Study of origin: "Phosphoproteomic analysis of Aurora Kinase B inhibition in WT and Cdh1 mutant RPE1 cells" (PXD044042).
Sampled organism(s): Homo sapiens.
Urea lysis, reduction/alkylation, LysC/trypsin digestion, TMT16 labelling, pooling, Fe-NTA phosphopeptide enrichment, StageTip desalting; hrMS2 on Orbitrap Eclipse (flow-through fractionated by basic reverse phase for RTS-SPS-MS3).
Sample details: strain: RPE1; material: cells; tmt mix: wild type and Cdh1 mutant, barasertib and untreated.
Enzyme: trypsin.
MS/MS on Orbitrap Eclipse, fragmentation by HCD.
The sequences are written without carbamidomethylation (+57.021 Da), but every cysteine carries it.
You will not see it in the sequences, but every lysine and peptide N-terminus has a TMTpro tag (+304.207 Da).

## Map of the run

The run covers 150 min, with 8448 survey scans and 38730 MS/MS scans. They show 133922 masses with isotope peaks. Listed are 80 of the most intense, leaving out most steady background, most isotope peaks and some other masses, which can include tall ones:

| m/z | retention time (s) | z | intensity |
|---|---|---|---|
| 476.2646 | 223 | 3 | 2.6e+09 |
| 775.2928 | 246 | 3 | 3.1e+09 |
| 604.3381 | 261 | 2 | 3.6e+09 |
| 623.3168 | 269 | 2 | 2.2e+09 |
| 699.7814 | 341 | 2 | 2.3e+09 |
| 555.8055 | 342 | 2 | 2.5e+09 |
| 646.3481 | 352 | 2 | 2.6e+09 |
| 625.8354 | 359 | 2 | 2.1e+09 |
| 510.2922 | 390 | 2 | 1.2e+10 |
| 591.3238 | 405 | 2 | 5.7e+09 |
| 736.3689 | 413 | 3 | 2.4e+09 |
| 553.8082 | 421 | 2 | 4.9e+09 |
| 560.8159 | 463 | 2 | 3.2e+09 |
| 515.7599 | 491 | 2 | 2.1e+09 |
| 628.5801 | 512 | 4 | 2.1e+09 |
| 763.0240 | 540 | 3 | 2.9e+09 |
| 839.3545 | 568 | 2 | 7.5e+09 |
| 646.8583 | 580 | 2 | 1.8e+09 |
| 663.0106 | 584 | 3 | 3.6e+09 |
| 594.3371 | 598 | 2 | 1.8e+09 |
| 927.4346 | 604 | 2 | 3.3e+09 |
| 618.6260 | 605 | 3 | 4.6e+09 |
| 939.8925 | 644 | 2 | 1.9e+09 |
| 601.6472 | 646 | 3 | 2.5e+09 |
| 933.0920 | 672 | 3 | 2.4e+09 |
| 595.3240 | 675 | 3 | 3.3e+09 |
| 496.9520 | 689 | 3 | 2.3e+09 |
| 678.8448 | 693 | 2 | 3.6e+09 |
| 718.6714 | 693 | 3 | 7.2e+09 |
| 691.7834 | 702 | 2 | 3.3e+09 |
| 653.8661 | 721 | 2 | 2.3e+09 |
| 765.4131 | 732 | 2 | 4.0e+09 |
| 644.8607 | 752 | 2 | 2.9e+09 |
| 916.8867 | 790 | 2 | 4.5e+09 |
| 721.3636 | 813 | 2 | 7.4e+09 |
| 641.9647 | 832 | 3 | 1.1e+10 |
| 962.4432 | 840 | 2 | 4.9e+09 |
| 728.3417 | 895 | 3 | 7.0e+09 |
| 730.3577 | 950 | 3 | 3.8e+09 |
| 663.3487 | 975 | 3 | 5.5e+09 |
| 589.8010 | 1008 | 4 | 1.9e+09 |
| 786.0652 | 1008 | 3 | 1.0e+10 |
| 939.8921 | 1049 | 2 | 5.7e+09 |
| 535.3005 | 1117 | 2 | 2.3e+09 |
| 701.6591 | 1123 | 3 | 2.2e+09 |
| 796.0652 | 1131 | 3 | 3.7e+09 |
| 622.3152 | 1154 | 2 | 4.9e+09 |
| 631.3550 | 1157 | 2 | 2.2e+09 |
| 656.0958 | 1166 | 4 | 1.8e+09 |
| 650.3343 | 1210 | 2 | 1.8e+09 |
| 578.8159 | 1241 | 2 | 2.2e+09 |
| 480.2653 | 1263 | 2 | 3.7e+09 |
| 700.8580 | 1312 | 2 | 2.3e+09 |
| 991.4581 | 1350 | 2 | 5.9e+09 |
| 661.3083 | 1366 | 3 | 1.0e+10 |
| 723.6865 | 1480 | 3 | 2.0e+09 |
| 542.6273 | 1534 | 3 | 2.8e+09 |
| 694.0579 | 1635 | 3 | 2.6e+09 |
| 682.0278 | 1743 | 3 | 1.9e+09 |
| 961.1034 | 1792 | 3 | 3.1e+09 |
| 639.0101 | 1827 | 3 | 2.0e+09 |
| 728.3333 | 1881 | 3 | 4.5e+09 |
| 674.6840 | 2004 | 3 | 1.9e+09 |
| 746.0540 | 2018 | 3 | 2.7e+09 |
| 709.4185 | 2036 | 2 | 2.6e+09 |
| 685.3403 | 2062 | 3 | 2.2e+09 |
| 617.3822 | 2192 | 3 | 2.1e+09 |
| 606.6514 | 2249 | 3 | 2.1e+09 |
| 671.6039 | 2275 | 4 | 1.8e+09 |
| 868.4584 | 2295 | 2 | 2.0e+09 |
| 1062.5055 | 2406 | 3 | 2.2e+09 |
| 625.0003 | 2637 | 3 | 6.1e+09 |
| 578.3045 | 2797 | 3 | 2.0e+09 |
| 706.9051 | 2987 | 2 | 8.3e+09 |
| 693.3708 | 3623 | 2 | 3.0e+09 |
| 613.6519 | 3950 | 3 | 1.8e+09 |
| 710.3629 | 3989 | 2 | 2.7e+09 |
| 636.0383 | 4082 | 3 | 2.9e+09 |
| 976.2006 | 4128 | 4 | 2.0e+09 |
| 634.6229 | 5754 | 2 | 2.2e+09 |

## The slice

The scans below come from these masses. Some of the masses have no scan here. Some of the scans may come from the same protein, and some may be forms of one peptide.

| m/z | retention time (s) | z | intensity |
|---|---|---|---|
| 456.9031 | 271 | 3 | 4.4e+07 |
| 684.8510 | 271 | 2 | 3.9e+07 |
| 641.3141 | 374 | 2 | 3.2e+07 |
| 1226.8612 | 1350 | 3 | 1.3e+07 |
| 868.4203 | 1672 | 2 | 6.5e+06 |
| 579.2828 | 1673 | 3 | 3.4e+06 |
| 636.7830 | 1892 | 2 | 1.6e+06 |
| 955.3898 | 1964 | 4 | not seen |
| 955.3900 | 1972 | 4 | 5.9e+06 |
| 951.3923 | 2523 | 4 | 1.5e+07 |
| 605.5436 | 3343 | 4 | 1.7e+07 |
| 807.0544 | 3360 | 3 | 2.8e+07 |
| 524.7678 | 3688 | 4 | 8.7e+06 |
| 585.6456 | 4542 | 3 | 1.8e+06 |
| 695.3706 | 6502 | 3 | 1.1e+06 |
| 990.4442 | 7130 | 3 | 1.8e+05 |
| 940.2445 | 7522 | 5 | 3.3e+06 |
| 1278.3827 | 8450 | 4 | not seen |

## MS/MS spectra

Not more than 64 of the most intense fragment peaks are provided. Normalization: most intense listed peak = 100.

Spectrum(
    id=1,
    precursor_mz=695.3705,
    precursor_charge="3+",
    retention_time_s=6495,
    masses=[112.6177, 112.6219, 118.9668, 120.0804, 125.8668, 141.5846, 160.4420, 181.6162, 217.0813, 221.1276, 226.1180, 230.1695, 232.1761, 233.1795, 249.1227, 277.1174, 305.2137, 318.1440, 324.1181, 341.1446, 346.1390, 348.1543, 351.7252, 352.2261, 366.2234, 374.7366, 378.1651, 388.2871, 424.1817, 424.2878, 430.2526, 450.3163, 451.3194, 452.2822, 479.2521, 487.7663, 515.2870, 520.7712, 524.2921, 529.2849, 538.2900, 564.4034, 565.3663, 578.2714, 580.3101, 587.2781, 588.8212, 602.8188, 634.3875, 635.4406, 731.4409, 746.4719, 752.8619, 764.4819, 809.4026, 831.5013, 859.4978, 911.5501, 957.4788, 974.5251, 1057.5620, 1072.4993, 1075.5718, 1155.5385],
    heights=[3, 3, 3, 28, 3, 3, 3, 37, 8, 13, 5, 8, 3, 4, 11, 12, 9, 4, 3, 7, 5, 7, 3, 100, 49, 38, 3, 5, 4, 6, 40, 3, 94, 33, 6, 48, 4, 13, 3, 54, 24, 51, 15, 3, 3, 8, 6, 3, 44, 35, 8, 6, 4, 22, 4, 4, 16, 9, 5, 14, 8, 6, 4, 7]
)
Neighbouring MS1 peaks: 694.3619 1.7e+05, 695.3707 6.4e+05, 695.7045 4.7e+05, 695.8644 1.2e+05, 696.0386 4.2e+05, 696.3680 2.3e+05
Identified fragments: y1 451.3194, y2 564.4034, y3 635.4406, y4 764.4819, y5 911.5501, b1 452.2822, b2 565.3663, b5 957.4788, b6 1072.4993, y4-H2O 746.4719, b3-H3PO4 634.3875, b4-H3PO4 731.4409, b5-H3PO4 859.4978, b6-H3PO4 974.5251, b7-H3PO4 1075.5718, b7-H2O 1155.5385, a1 424.2878, int(DT) 217.0813, int(TF-CO) 221.1276, int(PQ) 226.1180, int(TF) 249.1227, int(FE) 277.1174, int(PQD) 341.1446, int(FEA) 348.1543, int(TFE) 378.1651, imm F 120.0804, tag ion 305.2137
Best candidate: FLS(+79.97)PQDTFEALK
Posterior probability: 0.99

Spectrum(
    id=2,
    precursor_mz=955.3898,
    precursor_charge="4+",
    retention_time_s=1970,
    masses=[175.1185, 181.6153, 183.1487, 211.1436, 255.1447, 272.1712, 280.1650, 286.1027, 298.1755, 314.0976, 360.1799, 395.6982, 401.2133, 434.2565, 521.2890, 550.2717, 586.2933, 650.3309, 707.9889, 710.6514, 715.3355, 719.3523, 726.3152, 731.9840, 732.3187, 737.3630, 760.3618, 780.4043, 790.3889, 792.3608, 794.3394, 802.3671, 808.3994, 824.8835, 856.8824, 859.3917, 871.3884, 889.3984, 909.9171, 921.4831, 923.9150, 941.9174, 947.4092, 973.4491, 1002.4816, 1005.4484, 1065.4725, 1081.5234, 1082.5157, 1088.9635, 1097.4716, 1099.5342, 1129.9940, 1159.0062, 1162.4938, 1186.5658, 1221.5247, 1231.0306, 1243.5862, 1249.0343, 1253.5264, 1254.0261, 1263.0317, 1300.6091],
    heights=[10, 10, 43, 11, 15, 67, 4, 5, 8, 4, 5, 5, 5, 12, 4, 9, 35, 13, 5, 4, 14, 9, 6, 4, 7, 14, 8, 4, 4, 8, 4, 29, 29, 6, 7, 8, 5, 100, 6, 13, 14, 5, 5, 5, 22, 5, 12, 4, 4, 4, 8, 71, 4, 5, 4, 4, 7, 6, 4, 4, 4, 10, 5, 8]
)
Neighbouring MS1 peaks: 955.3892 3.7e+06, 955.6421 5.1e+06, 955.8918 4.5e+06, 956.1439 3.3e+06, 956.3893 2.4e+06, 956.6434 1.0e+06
Identified fragments: y1 175.1185, y2 272.1712, y3 401.2133, y5 586.2933, y6 715.3355, y7 802.3671, y8 889.3984, y9 1002.4816, y10 1099.5342, y10++ 550.2717, y11 1186.5658, y12 1243.5862, y13 1300.6091, b1 434.2565, b2 521.2890, b3 650.3309, b4 737.3630, b5 808.3994, b6 921.4831, b11++ 792.3608, b12++ 856.8824, y2-NH3 255.1447, y8-H2O 871.3884, y10-H2O 1081.5234, y10-NH3 1082.5157, b4-H2O 719.3523, b5-H2O 790.3889, b15-H3PO4++ 1005.4484, a5 780.4043, int(PI-CO) 183.1487, int(PI) 211.1436, int(SPI-H2O) 280.1650, int(SPI) 298.1755
Best candidate: ESESALM(+15.99)EDRDES(+79.97)EVS(+79.97)DEGGSPISSEGQEPR
Posterior probability: 0.90
Runners-up: ESESALM(+15.99)EDRDES(+79.97)EVSDEGGS(+79.97)PISSEGQEPR (confidence 0.05)
Same sequence; the site is what is uncertain.

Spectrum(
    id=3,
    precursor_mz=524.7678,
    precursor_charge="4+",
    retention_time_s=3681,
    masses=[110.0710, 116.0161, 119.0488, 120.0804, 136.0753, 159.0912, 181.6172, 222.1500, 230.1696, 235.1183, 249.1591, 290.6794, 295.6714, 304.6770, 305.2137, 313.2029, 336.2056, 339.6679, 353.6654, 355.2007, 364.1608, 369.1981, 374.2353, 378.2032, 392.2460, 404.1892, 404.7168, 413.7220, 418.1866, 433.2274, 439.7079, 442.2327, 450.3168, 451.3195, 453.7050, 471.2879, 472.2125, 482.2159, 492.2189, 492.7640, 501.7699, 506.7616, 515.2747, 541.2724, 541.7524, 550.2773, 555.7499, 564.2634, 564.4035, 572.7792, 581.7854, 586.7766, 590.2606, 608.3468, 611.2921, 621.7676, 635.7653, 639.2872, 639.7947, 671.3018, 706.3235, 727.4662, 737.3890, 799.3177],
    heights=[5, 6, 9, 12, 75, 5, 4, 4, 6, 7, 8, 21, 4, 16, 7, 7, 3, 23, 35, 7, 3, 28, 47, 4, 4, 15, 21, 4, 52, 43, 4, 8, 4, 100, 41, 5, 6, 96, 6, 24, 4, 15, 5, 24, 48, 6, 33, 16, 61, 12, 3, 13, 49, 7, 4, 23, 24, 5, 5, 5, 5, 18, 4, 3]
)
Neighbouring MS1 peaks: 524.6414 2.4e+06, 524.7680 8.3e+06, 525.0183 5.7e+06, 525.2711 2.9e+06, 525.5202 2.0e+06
Identified fragments: y1 451.3195, y2 564.4035, y3 727.4662, b1 472.2125, b3 706.3235, b3++ 353.6654, b4++ 418.1866, b5++ 453.7050, b6++ 482.2159, b7++ 555.7499, b8++ 635.7653, b2-H3PO4 471.2879, b3-H3PO4 608.3468, b3-H3PO4++ 304.6770, b4-H3PO4 737.3890, b4-H3PO4++ 369.1981, b5-H3PO4++ 404.7168, b6-H3PO4++ 433.2274, b7-H3PO4++ 506.7616, b8-H3PO4++ 586.7766, a2 541.2724, int(PH) 235.1183, int(PHE) 364.1608, int(PHEAG) 492.2189, int(PHEAGF) 639.2872, imm H 110.0710, imm F 120.0804, imm Y 136.0753, tag ion 305.2137
Best candidate: S(+79.97)PHEAGFCVYLK
Posterior probability: 0.99

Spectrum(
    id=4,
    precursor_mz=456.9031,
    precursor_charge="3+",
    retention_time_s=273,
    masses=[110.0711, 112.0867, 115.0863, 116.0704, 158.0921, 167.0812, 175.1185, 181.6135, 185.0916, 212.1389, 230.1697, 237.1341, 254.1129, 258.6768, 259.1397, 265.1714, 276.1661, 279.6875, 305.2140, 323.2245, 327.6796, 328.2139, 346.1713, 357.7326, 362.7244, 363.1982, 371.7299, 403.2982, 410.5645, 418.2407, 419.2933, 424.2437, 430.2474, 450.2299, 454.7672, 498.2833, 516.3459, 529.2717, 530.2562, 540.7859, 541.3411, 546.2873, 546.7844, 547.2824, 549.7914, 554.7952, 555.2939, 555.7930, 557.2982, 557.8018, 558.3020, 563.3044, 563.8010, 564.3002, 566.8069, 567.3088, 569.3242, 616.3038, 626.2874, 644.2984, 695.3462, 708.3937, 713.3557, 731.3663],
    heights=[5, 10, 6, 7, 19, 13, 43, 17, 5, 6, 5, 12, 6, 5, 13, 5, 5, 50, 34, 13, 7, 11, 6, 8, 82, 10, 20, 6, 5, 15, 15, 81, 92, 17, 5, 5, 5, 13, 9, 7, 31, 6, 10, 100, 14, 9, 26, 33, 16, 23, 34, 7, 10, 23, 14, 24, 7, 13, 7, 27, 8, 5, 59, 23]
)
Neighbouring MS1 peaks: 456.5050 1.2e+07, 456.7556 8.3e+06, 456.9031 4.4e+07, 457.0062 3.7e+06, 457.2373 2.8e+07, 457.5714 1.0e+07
Identified fragments: y1 175.1185, y2 276.1661, y3 363.1982, y4 450.2299, y5 547.2824, b2++ 279.6875, b3++ 328.2139, y1-NH3 158.0921, y2-NH3 259.1397, y3-NH3 346.1713, y5-H2O 529.2717, y5-NH3 530.2562, y6-H3PO4 616.3038, y7-H3PO4 713.3557, b2-NH3 541.3411, b4-H3PO4++ 362.7244, b6-H3PO4++ 454.7672, b7-H3PO4++ 498.2833, p-H3PO4+++ 424.2437, int(PS-H2O) 167.0812, int(PS) 185.0916, imm R-NH3 112.0867, tag ion 305.2140
Best candidate: PRPS(+79.97)PSSTR
Posterior probability: 0.99

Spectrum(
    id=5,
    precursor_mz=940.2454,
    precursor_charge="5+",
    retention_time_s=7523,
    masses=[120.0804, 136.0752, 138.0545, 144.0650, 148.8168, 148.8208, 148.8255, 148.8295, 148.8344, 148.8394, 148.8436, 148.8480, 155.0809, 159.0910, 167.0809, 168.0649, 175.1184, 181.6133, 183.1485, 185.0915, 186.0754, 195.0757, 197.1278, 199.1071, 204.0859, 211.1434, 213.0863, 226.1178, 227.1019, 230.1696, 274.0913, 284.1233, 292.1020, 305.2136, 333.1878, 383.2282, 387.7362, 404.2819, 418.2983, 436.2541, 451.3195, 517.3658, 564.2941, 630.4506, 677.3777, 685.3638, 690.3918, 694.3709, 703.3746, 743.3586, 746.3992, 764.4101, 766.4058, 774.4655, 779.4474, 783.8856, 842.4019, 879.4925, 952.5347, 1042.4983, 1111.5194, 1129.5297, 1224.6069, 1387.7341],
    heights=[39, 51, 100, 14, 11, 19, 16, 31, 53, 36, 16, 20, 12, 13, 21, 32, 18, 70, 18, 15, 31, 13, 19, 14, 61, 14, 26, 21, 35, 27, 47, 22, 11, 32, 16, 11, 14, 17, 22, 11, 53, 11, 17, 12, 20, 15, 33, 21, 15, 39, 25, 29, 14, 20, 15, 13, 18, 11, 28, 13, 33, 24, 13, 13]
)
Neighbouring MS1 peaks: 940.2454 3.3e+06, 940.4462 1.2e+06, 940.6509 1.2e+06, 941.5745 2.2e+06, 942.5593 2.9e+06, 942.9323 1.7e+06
Identified fragments: no assignments
Best candidate: none found

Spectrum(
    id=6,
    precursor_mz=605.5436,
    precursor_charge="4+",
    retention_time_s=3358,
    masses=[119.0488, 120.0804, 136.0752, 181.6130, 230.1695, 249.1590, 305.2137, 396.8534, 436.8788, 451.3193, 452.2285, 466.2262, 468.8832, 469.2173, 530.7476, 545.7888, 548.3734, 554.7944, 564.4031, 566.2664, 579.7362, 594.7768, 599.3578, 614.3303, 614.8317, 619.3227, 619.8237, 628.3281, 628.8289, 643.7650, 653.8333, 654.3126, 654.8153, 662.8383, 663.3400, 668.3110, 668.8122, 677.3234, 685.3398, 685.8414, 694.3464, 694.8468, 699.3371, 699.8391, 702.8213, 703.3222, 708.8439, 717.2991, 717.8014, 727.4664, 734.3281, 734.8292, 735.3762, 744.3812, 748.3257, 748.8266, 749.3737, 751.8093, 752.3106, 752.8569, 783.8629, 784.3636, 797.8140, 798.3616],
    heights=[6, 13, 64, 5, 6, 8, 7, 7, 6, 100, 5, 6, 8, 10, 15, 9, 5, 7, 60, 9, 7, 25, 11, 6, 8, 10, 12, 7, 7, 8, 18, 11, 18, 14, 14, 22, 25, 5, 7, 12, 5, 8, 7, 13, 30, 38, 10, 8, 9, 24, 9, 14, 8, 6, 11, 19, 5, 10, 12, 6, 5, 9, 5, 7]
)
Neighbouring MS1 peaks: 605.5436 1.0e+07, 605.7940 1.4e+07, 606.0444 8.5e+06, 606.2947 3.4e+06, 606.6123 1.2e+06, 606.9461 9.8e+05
Relative to scan 3, this peptide measures about 323.10 Da heavier. Shared peaks include scan 3's y1, y2 and y3. Moved by the same mass, divided by the ion's charge: that scan's b4++ to 579.7362 (b6++ here), b6++ to 643.7650 (b8++ here), b7++ to 717.2991 (b9++ here).
Identified fragments: y1 451.3193, y2 564.4031, y3 727.4664, b6++ 579.7362, b8++ 643.7650, b9++ 717.2991, b5-H3PO4++ 466.2262, b6-H3PO4++ 530.7476, b7-H3PO4++ 566.2664, b8-H3PO4++ 594.7768, b9-H3PO4++ 668.3110, b10-H3PO4++ 748.3257, imm F 120.0804, imm Y 136.0752, tag ion 305.2137, b9-H3PO4++ isotope 668.8122, b9++ isotope 717.8014, b10-H3PO4++ isotope 748.8266
Best candidate: S(+79.97)RS(+79.97)PHEAGFCVYLK
Posterior probability: 0.99

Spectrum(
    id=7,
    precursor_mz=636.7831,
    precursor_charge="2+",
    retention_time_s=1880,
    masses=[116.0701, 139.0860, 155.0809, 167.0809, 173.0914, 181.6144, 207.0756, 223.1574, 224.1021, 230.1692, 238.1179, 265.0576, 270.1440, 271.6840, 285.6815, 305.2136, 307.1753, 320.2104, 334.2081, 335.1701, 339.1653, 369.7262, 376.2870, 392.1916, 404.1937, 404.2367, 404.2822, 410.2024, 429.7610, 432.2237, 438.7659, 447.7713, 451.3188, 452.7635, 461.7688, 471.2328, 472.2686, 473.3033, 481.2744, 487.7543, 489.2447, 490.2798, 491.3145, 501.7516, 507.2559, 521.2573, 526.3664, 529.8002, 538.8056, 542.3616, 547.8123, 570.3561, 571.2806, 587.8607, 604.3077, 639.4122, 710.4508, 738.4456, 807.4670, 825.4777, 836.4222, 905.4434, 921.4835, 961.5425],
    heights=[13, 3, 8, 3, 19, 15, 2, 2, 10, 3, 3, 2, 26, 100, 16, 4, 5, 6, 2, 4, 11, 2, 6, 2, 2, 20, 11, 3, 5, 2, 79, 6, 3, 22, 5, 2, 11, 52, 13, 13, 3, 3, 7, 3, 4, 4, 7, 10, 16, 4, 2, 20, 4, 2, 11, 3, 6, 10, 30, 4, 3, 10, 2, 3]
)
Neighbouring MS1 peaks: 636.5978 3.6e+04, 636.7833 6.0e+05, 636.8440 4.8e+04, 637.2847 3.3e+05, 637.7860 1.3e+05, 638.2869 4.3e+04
Identified fragments: y1 116.0701, y2 173.0914, y3 270.1440, b1 404.2822, b2 571.2806, b5 836.4222, y2-H2O 155.0809, y4-H3PO4 339.1653, y5-H3PO4 410.2024, y6-H3PO4 507.2559, y7-H3PO4 604.3077, b2-H3PO4 473.3033, b3-H3PO4 570.3561, b5-H3PO4 738.4456, b6-H3PO4 905.4434, a1 376.2870, tag ion 305.2136
Best candidate: VS(+79.97)PPAS(+79.97)PGP
Posterior probability: 0.99

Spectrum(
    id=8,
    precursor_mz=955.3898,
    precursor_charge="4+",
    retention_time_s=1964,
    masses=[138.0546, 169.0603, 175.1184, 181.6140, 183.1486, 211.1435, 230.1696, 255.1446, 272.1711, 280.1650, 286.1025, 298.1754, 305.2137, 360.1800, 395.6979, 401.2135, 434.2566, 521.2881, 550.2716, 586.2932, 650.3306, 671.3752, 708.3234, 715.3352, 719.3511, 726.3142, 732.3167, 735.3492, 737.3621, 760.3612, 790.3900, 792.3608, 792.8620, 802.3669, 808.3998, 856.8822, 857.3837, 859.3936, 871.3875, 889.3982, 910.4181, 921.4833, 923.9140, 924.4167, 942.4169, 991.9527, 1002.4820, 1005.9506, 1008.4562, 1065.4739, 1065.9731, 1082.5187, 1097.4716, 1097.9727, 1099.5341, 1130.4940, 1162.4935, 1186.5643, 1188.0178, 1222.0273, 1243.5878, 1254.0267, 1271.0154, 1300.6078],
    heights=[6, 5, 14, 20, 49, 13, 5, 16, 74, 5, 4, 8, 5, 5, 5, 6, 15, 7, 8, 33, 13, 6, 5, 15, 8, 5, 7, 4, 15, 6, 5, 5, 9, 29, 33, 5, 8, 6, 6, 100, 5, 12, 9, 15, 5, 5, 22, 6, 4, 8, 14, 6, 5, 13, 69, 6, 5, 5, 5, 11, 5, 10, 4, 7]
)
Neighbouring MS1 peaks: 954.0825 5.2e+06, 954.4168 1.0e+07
Same precursor as scan 2 and at about the same time. Shared peaks include scan 2's y7, y8, y9, y10, y10++, y11, y12 and y13.
Identified fragments: y1 175.1184, y2 272.1711, y3 401.2135, y5 586.2932, y6 715.3352, y7 802.3669, y8 889.3982, y9 1002.4820, y10 1099.5341, y10++ 550.2716, y11 1186.5643, y12 1243.5878, y13 1300.6078, b1 434.2566, b2 521.2881, b3 650.3306, b4 737.3621, b5 808.3998, b6 921.4833, b11++ 792.3608, b12++ 856.8822, y2-NH3 255.1446, y8-H2O 871.3875, y10-NH3 1082.5187, b4-H2O 719.3511, b5-H2O 790.3900, int(PI-CO) 183.1486, int(PI) 211.1435, int(SPI-H2O) 280.1650, int(SPI) 298.1754, tag ion 305.2137, b12++ isotope 857.3837
Best candidate: ESESALM(+15.99)EDRDES(+79.97)EVS(+79.97)DEGGSPISSEGQEPR
Posterior probability: 0.95

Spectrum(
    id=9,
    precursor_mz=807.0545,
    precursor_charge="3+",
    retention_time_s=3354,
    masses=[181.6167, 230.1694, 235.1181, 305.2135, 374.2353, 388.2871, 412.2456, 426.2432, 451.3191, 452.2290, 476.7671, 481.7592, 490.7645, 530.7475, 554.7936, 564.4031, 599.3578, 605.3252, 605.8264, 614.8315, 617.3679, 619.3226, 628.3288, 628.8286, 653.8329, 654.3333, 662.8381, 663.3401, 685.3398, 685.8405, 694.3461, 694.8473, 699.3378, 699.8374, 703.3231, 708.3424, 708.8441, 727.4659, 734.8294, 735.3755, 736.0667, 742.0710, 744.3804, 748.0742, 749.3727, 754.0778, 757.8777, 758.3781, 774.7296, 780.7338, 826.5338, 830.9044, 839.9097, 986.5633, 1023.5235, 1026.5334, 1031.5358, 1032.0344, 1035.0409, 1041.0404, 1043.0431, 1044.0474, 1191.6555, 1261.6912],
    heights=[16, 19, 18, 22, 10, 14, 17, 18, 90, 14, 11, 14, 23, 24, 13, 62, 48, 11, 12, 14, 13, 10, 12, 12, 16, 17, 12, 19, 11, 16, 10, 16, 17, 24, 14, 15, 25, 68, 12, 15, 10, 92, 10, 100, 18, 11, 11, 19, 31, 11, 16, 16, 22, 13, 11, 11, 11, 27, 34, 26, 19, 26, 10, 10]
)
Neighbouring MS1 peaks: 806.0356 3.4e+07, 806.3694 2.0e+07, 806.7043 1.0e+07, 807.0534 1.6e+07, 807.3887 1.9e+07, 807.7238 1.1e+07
Identified fragments: y1 451.3191, y2 564.4031, b3-H3PO4 617.3679, b5-H3PO4++ 426.2432, b6-H3PO4++ 490.7645, b6-H2O++ 530.7475, b8-H3PO4++ 554.7936, b9-H3PO4++ 628.3288, b10-H3PO4++ 708.3424, b11-H3PO4++ 757.8777, tag ion 305.2135, b9-H3PO4++ isotope 628.8286, b10-H3PO4++ isotope 708.8441, b11-H3PO4++ isotope 758.3781
Best candidate: S(+79.97)RSPHEAGFCVY(+79.97)LK
Posterior probability: 0.45
Runners-up: SRS(+79.97)PHEAGFCVY(+79.97)LK (confidence 0.35); S(+79.97)RS(+79.97)PHEAGFCVYLK (confidence 0.15)
Same sequence; the site is what is uncertain.

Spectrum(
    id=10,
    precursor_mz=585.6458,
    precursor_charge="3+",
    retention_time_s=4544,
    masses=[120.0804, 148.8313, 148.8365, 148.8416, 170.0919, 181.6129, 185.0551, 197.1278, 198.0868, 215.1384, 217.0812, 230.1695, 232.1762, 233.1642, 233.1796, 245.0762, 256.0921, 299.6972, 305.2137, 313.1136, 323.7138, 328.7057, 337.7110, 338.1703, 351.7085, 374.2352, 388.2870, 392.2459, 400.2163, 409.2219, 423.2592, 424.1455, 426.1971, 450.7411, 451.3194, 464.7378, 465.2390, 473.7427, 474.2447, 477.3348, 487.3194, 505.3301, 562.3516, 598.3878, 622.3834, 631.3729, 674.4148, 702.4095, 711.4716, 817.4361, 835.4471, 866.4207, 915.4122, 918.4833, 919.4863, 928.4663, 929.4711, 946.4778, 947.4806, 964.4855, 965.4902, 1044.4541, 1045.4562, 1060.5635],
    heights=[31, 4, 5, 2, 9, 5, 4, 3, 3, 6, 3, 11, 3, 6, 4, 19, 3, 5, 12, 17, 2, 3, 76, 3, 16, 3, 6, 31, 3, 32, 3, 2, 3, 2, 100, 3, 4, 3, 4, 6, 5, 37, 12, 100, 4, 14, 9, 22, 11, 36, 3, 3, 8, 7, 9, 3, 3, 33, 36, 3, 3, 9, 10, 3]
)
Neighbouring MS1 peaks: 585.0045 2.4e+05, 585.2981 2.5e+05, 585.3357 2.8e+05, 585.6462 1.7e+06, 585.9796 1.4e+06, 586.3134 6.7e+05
Identified fragments: y1 451.3194, y2 598.3878, y2++ 299.6972, y3 711.4716, b1 392.2459, b2 505.3301, b3 562.3516, b6 915.4122, b7 1044.4541, b2-H2O 487.3194, b4-H3PO4 631.3729, b5-H3PO4 702.4095, b6-H3PO4 817.4361, b7-H3PO4 946.4778, a2 477.3348, int(DE-CO) 217.0812, int(DE) 245.0762, imm F 120.0804, tag ion 305.2137, b7-H3PO4 isotope 947.4806, b7 isotope 1045.4562
Best candidate: SLGS(+79.97)ADELFK
Posterior probability: 0.99

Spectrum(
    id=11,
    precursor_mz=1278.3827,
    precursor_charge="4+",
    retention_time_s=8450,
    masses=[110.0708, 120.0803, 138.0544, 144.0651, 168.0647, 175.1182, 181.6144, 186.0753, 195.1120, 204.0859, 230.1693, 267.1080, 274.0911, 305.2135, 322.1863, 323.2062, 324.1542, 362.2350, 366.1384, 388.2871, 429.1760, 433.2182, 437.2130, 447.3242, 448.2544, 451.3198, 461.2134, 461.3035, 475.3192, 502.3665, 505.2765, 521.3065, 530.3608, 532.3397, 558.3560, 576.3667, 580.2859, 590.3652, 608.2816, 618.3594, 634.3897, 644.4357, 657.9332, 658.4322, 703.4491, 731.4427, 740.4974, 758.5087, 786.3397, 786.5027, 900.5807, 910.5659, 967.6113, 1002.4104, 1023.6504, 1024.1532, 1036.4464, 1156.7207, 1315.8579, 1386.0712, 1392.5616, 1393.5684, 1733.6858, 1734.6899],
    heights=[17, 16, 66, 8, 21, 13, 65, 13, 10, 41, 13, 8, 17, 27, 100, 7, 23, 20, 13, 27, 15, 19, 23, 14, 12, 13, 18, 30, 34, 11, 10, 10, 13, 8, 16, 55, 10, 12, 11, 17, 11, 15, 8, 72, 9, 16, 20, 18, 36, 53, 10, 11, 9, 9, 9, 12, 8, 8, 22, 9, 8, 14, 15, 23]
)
Identified fragments: y1 175.1182, y2 322.1863, y3 437.2130, y6 786.3397, y8 1002.4104, y11 1392.5616, y14 1733.6858, b1 362.2350, b2 475.3192, b3 576.3667, b5 786.5027, b7 1315.8579, b7++ 658.4322, b13++ 910.5659, b15++ 1023.6504, b3-H2O 558.3560, a2 447.3242, a5 758.5087, int(PP) 195.1120, int(EH) 267.1080, int(PPE) 324.1542, int(PPPGV) 448.2544, int(PPEH) 461.2134, int(PK-CO) 502.3665, int(PPPGVG) 505.2765, int(PPGVGL) 521.3065, int(PK) 530.3608, int(PPEHF) 608.2816, int(PLPK) 740.4974, imm H 110.0708, imm F 120.0803, tag ion 305.2135, b15++ isotope 1024.1532, y14 isotope 1734.6899
Best candidate: GITPLPKPPPGVGLLPT(+79.97)PPEHFPFSDPEDDFQTDFSDDFR
Posterior probability: 0.60
Runners-up: GITPLPKPPPGVGLLPTPPEHFPFS(+79.97)DPEDDFQTDFSDDFR (confidence 0.30)
Same sequence; the site is what is uncertain.

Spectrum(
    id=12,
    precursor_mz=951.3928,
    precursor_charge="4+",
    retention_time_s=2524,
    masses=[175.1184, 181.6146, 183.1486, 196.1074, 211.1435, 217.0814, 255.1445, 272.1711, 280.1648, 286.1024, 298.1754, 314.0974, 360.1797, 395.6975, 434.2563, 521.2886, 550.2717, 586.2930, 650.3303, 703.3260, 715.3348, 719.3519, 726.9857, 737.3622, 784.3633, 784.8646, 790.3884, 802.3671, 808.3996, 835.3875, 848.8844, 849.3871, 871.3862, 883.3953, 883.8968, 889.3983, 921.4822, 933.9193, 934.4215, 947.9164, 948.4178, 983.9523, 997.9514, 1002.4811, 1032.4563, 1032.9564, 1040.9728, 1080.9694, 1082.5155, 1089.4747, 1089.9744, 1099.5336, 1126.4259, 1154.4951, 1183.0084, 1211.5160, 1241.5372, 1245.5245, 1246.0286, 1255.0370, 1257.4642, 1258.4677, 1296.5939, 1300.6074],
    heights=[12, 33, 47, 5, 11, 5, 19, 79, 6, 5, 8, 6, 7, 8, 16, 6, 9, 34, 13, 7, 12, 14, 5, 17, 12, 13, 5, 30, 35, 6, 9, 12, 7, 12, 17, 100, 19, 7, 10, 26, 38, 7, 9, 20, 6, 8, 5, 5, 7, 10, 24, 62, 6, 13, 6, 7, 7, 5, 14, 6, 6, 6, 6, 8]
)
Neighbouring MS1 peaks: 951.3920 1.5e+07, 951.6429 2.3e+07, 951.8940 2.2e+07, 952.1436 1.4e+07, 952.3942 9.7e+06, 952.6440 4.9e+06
Relative to scan 2, this peptide measures about 15.99 Da lighter. The peaks in common include scan 2's y2, y5, y6, y7, y8, y9, y10 and y10++. Moved by the same mass, divided by the ion's charge: that scan's b11++ to 784.3633, b12++ to 848.8844.
Identified fragments: y1 175.1184, y2 272.1711, y5 586.2930, y6 715.3348, y7 802.3671, y8 889.3983, y9 1002.4811, y10 1099.5336, y10++ 550.2717, b1 434.2563, b2 521.2886, b3 650.3303, b4 737.3622, b5 808.3996, b6 921.4822, b9 1296.5939, b11++ 784.3633, b12++ 848.8844, y2-NH3 255.1445, y8-H2O 871.3862, y10-NH3 1082.5155, b4-H2O 719.3519, b5-H2O 790.3884, b13-H3PO4++ 883.3953, b14-H3PO4++ 947.9164, b16-H3PO4++ 1040.9728, int(PI-CO) 183.1486, int(PI) 211.1435, int(SE) 217.0814, int(PIS-H2O) 280.1648, int(PIS) 298.1754, b11++ isotope 784.8646, b12++ isotope 849.3871, b13-H3PO4++ isotope 883.8968, b14-H3PO4++ isotope 948.4178
Best candidate: ESESALMEDRDES(+79.97)EVSDEGGS(+79.97)PISSEGQEPR
Posterior probability: 0.55
Runners-up: ESESALMEDRDES(+79.97)EVS(+79.97)DEGGSPISSEGQEPR (confidence 0.45)
Same sequence; the site is what is uncertain.

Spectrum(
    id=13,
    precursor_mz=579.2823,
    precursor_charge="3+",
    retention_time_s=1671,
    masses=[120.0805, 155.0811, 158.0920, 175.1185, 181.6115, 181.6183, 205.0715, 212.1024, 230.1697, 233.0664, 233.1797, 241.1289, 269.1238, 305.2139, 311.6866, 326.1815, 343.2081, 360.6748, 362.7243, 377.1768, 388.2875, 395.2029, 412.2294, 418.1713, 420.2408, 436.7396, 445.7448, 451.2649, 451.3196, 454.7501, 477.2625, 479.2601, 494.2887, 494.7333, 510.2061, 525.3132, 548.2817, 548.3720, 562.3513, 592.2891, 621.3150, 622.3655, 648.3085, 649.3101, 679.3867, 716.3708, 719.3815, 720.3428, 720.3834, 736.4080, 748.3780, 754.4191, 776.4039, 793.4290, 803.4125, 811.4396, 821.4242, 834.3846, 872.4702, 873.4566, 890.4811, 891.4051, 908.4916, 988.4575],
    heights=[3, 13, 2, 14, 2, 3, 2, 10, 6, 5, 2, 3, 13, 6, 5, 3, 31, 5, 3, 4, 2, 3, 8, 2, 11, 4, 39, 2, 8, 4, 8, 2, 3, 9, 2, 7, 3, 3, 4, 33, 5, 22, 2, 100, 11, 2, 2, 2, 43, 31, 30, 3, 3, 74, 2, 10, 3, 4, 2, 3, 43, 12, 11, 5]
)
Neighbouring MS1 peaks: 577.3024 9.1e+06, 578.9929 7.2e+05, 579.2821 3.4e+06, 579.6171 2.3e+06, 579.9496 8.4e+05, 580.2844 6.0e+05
Identified fragments: y1 175.1185, y3 343.2081, y4 510.2061, y6 720.3428, y6++ 360.6748, y8 834.3846, y9 891.4051, y10 988.4575, y10++ 494.7333, b1 420.2408, b2 477.2625, b3 592.2891, b4 649.3101, b5 748.3780, y1-NH3 158.0920, y3-NH3 326.1815, y4-H3PO4 412.2294, y5-H3PO4 525.3132, y6-H3PO4 622.3655, y6-H3PO4++ 311.6866, y7-H3PO4 679.3867, y8-H3PO4 736.4080, y9-H3PO4 793.4290, y10-H3PO4 890.4811, y10-H3PO4++ 445.7448, a4 621.3150, a5 720.3834, int(PG) 155.0811, int(PGG) 212.1024, int(PGGG) 269.1238, int(PGGGPL) 479.2601, tag ion 305.2139
Best candidate: DGDGVPGGGPLS(+79.97)PAR
Posterior probability: 0.99

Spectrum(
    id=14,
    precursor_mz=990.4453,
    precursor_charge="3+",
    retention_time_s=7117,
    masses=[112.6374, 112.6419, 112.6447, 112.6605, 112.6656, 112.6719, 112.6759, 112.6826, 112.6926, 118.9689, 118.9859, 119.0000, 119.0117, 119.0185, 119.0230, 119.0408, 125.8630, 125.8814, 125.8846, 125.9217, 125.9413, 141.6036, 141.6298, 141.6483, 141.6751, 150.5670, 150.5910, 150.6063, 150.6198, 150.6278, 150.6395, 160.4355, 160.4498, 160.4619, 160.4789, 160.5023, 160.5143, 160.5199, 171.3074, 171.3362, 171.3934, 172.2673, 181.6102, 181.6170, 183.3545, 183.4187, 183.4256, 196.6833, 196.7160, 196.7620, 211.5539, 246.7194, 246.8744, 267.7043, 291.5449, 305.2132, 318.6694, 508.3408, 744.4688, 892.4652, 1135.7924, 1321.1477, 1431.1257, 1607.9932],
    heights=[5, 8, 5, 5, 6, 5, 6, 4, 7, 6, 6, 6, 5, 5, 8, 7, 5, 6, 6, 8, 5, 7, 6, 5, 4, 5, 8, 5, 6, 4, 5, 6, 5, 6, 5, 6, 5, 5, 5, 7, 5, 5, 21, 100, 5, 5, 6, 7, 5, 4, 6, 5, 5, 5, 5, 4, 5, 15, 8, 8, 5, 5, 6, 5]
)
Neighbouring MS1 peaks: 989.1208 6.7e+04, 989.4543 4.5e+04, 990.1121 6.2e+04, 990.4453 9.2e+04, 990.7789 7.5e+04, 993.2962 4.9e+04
Identified fragments: no assignments
Best candidate: unknown

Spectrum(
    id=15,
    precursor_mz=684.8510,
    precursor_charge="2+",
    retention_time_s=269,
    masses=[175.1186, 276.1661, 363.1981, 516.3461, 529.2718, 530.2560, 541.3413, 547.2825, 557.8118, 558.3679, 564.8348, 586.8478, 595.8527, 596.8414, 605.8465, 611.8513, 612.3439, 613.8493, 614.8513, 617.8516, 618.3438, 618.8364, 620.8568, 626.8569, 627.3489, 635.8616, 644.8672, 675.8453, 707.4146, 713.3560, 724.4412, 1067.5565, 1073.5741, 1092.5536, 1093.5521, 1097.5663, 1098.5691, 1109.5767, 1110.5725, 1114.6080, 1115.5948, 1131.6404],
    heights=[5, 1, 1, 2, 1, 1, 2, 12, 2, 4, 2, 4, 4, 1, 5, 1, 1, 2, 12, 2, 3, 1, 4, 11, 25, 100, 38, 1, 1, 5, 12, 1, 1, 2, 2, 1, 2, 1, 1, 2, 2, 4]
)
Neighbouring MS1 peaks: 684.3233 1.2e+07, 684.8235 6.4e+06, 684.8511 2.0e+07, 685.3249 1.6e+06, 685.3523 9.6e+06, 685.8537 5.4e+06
Same neutral mass as scan 4, in a different charge state and at about the same time. Shared peaks include scan 4's y1, y2, y3 and y5.
Identified fragments: y1 175.1186, y2 276.1661, y3 363.1981, y5 547.2825, b2 558.3679, y5-H2O 529.2718, y5-NH3 530.2560, y7-H3PO4 713.3560, b2-NH3 541.3413, b4-H3PO4 724.4412, p-H3PO4++ 635.8616, p-H2O++ 675.8453
Best candidate: PRPS(+79.97)PSSTR
Posterior probability: 0.99

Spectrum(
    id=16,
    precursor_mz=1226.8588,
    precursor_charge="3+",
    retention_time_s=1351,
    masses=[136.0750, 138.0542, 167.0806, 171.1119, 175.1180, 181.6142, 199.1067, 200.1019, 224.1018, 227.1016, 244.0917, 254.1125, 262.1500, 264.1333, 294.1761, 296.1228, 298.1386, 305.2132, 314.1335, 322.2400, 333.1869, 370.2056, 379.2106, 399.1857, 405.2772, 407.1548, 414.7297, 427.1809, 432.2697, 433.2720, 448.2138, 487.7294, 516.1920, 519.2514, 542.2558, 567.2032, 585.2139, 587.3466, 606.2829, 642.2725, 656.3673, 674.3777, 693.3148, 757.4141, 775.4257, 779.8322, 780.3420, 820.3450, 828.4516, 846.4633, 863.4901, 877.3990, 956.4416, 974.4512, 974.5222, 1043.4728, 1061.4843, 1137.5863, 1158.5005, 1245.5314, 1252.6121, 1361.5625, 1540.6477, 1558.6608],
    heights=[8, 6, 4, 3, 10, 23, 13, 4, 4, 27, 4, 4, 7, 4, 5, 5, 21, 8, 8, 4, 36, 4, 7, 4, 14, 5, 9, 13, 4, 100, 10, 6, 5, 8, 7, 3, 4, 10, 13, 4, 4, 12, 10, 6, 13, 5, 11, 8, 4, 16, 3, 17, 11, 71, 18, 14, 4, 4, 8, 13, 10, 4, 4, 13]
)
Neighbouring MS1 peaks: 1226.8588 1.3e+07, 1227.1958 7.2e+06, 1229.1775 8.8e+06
Identified fragments: y1 175.1180, y2 262.1500, y3 333.1869, y4 448.2138, y5 519.2514, y6 606.2829, y7 693.3148, y8 780.3420, y9 877.3990, y10 974.4512, y10++ 487.7294, b1 433.2720, b3 587.3466, b4 674.3777, b5 775.4257, b6 846.4633, b7 974.5222, b8 1137.5863, b9 1252.6121, y10-H2O 956.4416, y11-H3PO4 1043.4728, y12-H3PO4 1158.5005, y13-H3PO4 1245.5314, y16-H3PO4 1558.6608, y16-H3PO4++ 779.8322, b4-H2O 656.3673, b5-H2O 757.4141, b6-H2O 828.4516, a1 405.2772, int(PT-CO) 171.1119, int(PT) 199.1067, int(AQ) 200.1019, int(PE) 227.1016, int(DAG) 244.0917, int(SPE-H2O) 296.1228, int(PEA) 298.1386, int(SPE) 314.1335, int(AEPT) 399.1857, int(QYD) 407.1548, int(PEAE) 427.1809, int(PTDSD) 516.1920, int(PGSTAQ) 542.2558, imm Y 136.0750, tag ion 305.2132
Best candidate: QPGSTAQYDAGAGSPEAEPTDSDS(+79.97)PPSSSADASR as its M+1 isotope
Posterior probability: 0.95

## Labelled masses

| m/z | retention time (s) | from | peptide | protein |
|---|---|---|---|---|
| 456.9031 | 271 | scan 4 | PRPS(+79.97)PSSTR | ARHGEF1 |
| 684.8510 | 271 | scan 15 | PRPS(+79.97)PSSTR | ARHGEF1 |
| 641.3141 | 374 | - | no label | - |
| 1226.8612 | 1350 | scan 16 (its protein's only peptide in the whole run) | QPGSTAQYDAGAGSPEAEPTDSDS(+79.97)PPSSSADASR as its M+1 isotope | GAK (rests on one peptide) |
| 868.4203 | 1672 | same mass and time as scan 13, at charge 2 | DGDGVPGGGPLS(+79.97)PAR | ARHGEF1 |
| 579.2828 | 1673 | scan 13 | DGDGVPGGGPLS(+79.97)PAR | ARHGEF1 |
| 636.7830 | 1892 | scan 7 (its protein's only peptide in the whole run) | VS(+79.97)PPAS(+79.97)PGP | MMACHC (rests on one peptide) |
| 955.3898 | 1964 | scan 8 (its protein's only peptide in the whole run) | ESESALM(+15.99)EDRDES(+79.97)EVS(+79.97)DEGGSPISSEGQEPR | GAK (rests on one peptide) |
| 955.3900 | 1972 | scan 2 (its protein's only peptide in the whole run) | ESESALM(+15.99)EDRDES(+79.97)EVS(+79.97)DEGGSPISSEGQEPR (site uncertain) | GAK (rests on one peptide) |
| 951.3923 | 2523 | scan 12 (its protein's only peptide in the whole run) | ESESALMEDRDES(+79.97)EVSDEGGS(+79.97)PISSEGQEPR (site uncertain) | GAK (rests on one peptide) |
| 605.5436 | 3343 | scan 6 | S(+79.97)RS(+79.97)PHEAGFCVYLK | RBM12 |
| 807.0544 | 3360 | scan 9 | S(+79.97)RSPHEAGFCVY(+79.97)LK (site uncertain) | RBM12 |
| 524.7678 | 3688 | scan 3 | S(+79.97)PHEAGFCVYLK | RBM12 |
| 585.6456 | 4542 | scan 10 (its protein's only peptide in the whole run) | SLGS(+79.97)ADELFK | EEA1 (rests on one peptide) |
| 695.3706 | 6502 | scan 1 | FLS(+79.97)PQDTFEALK | RBM12 |
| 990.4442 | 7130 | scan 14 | no label | - |
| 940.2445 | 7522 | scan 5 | no label | - |
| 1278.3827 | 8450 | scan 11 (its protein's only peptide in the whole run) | GITPLPKPPPGVGLLPT(+79.97)PPEHFPFSDPEDDFQTDFSDDFR (site uncertain) | ZC3H6 (rests on one peptide) |

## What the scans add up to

- Scans 1, 3, 6 and 9: 3 peptides of RNA-binding protein 12 (RBM12, Q9NTZ6). These scans cover residues 350-361 and 422-435 of its 932 residues.
- Scans 2, 8, 12 and 16: 2 peptides of Cyclin-G-associated kinase (GAK, O14976). These scans cover residues 757-790 and 814-844 of its 1311 residues.
- Scans 4, 13 and 15: 2 peptides of Rho guanine nucleotide exchange factor 1 (ARHGEF1, Q92888). These scans cover residues 773-781 and 852-866 of its 912 residues.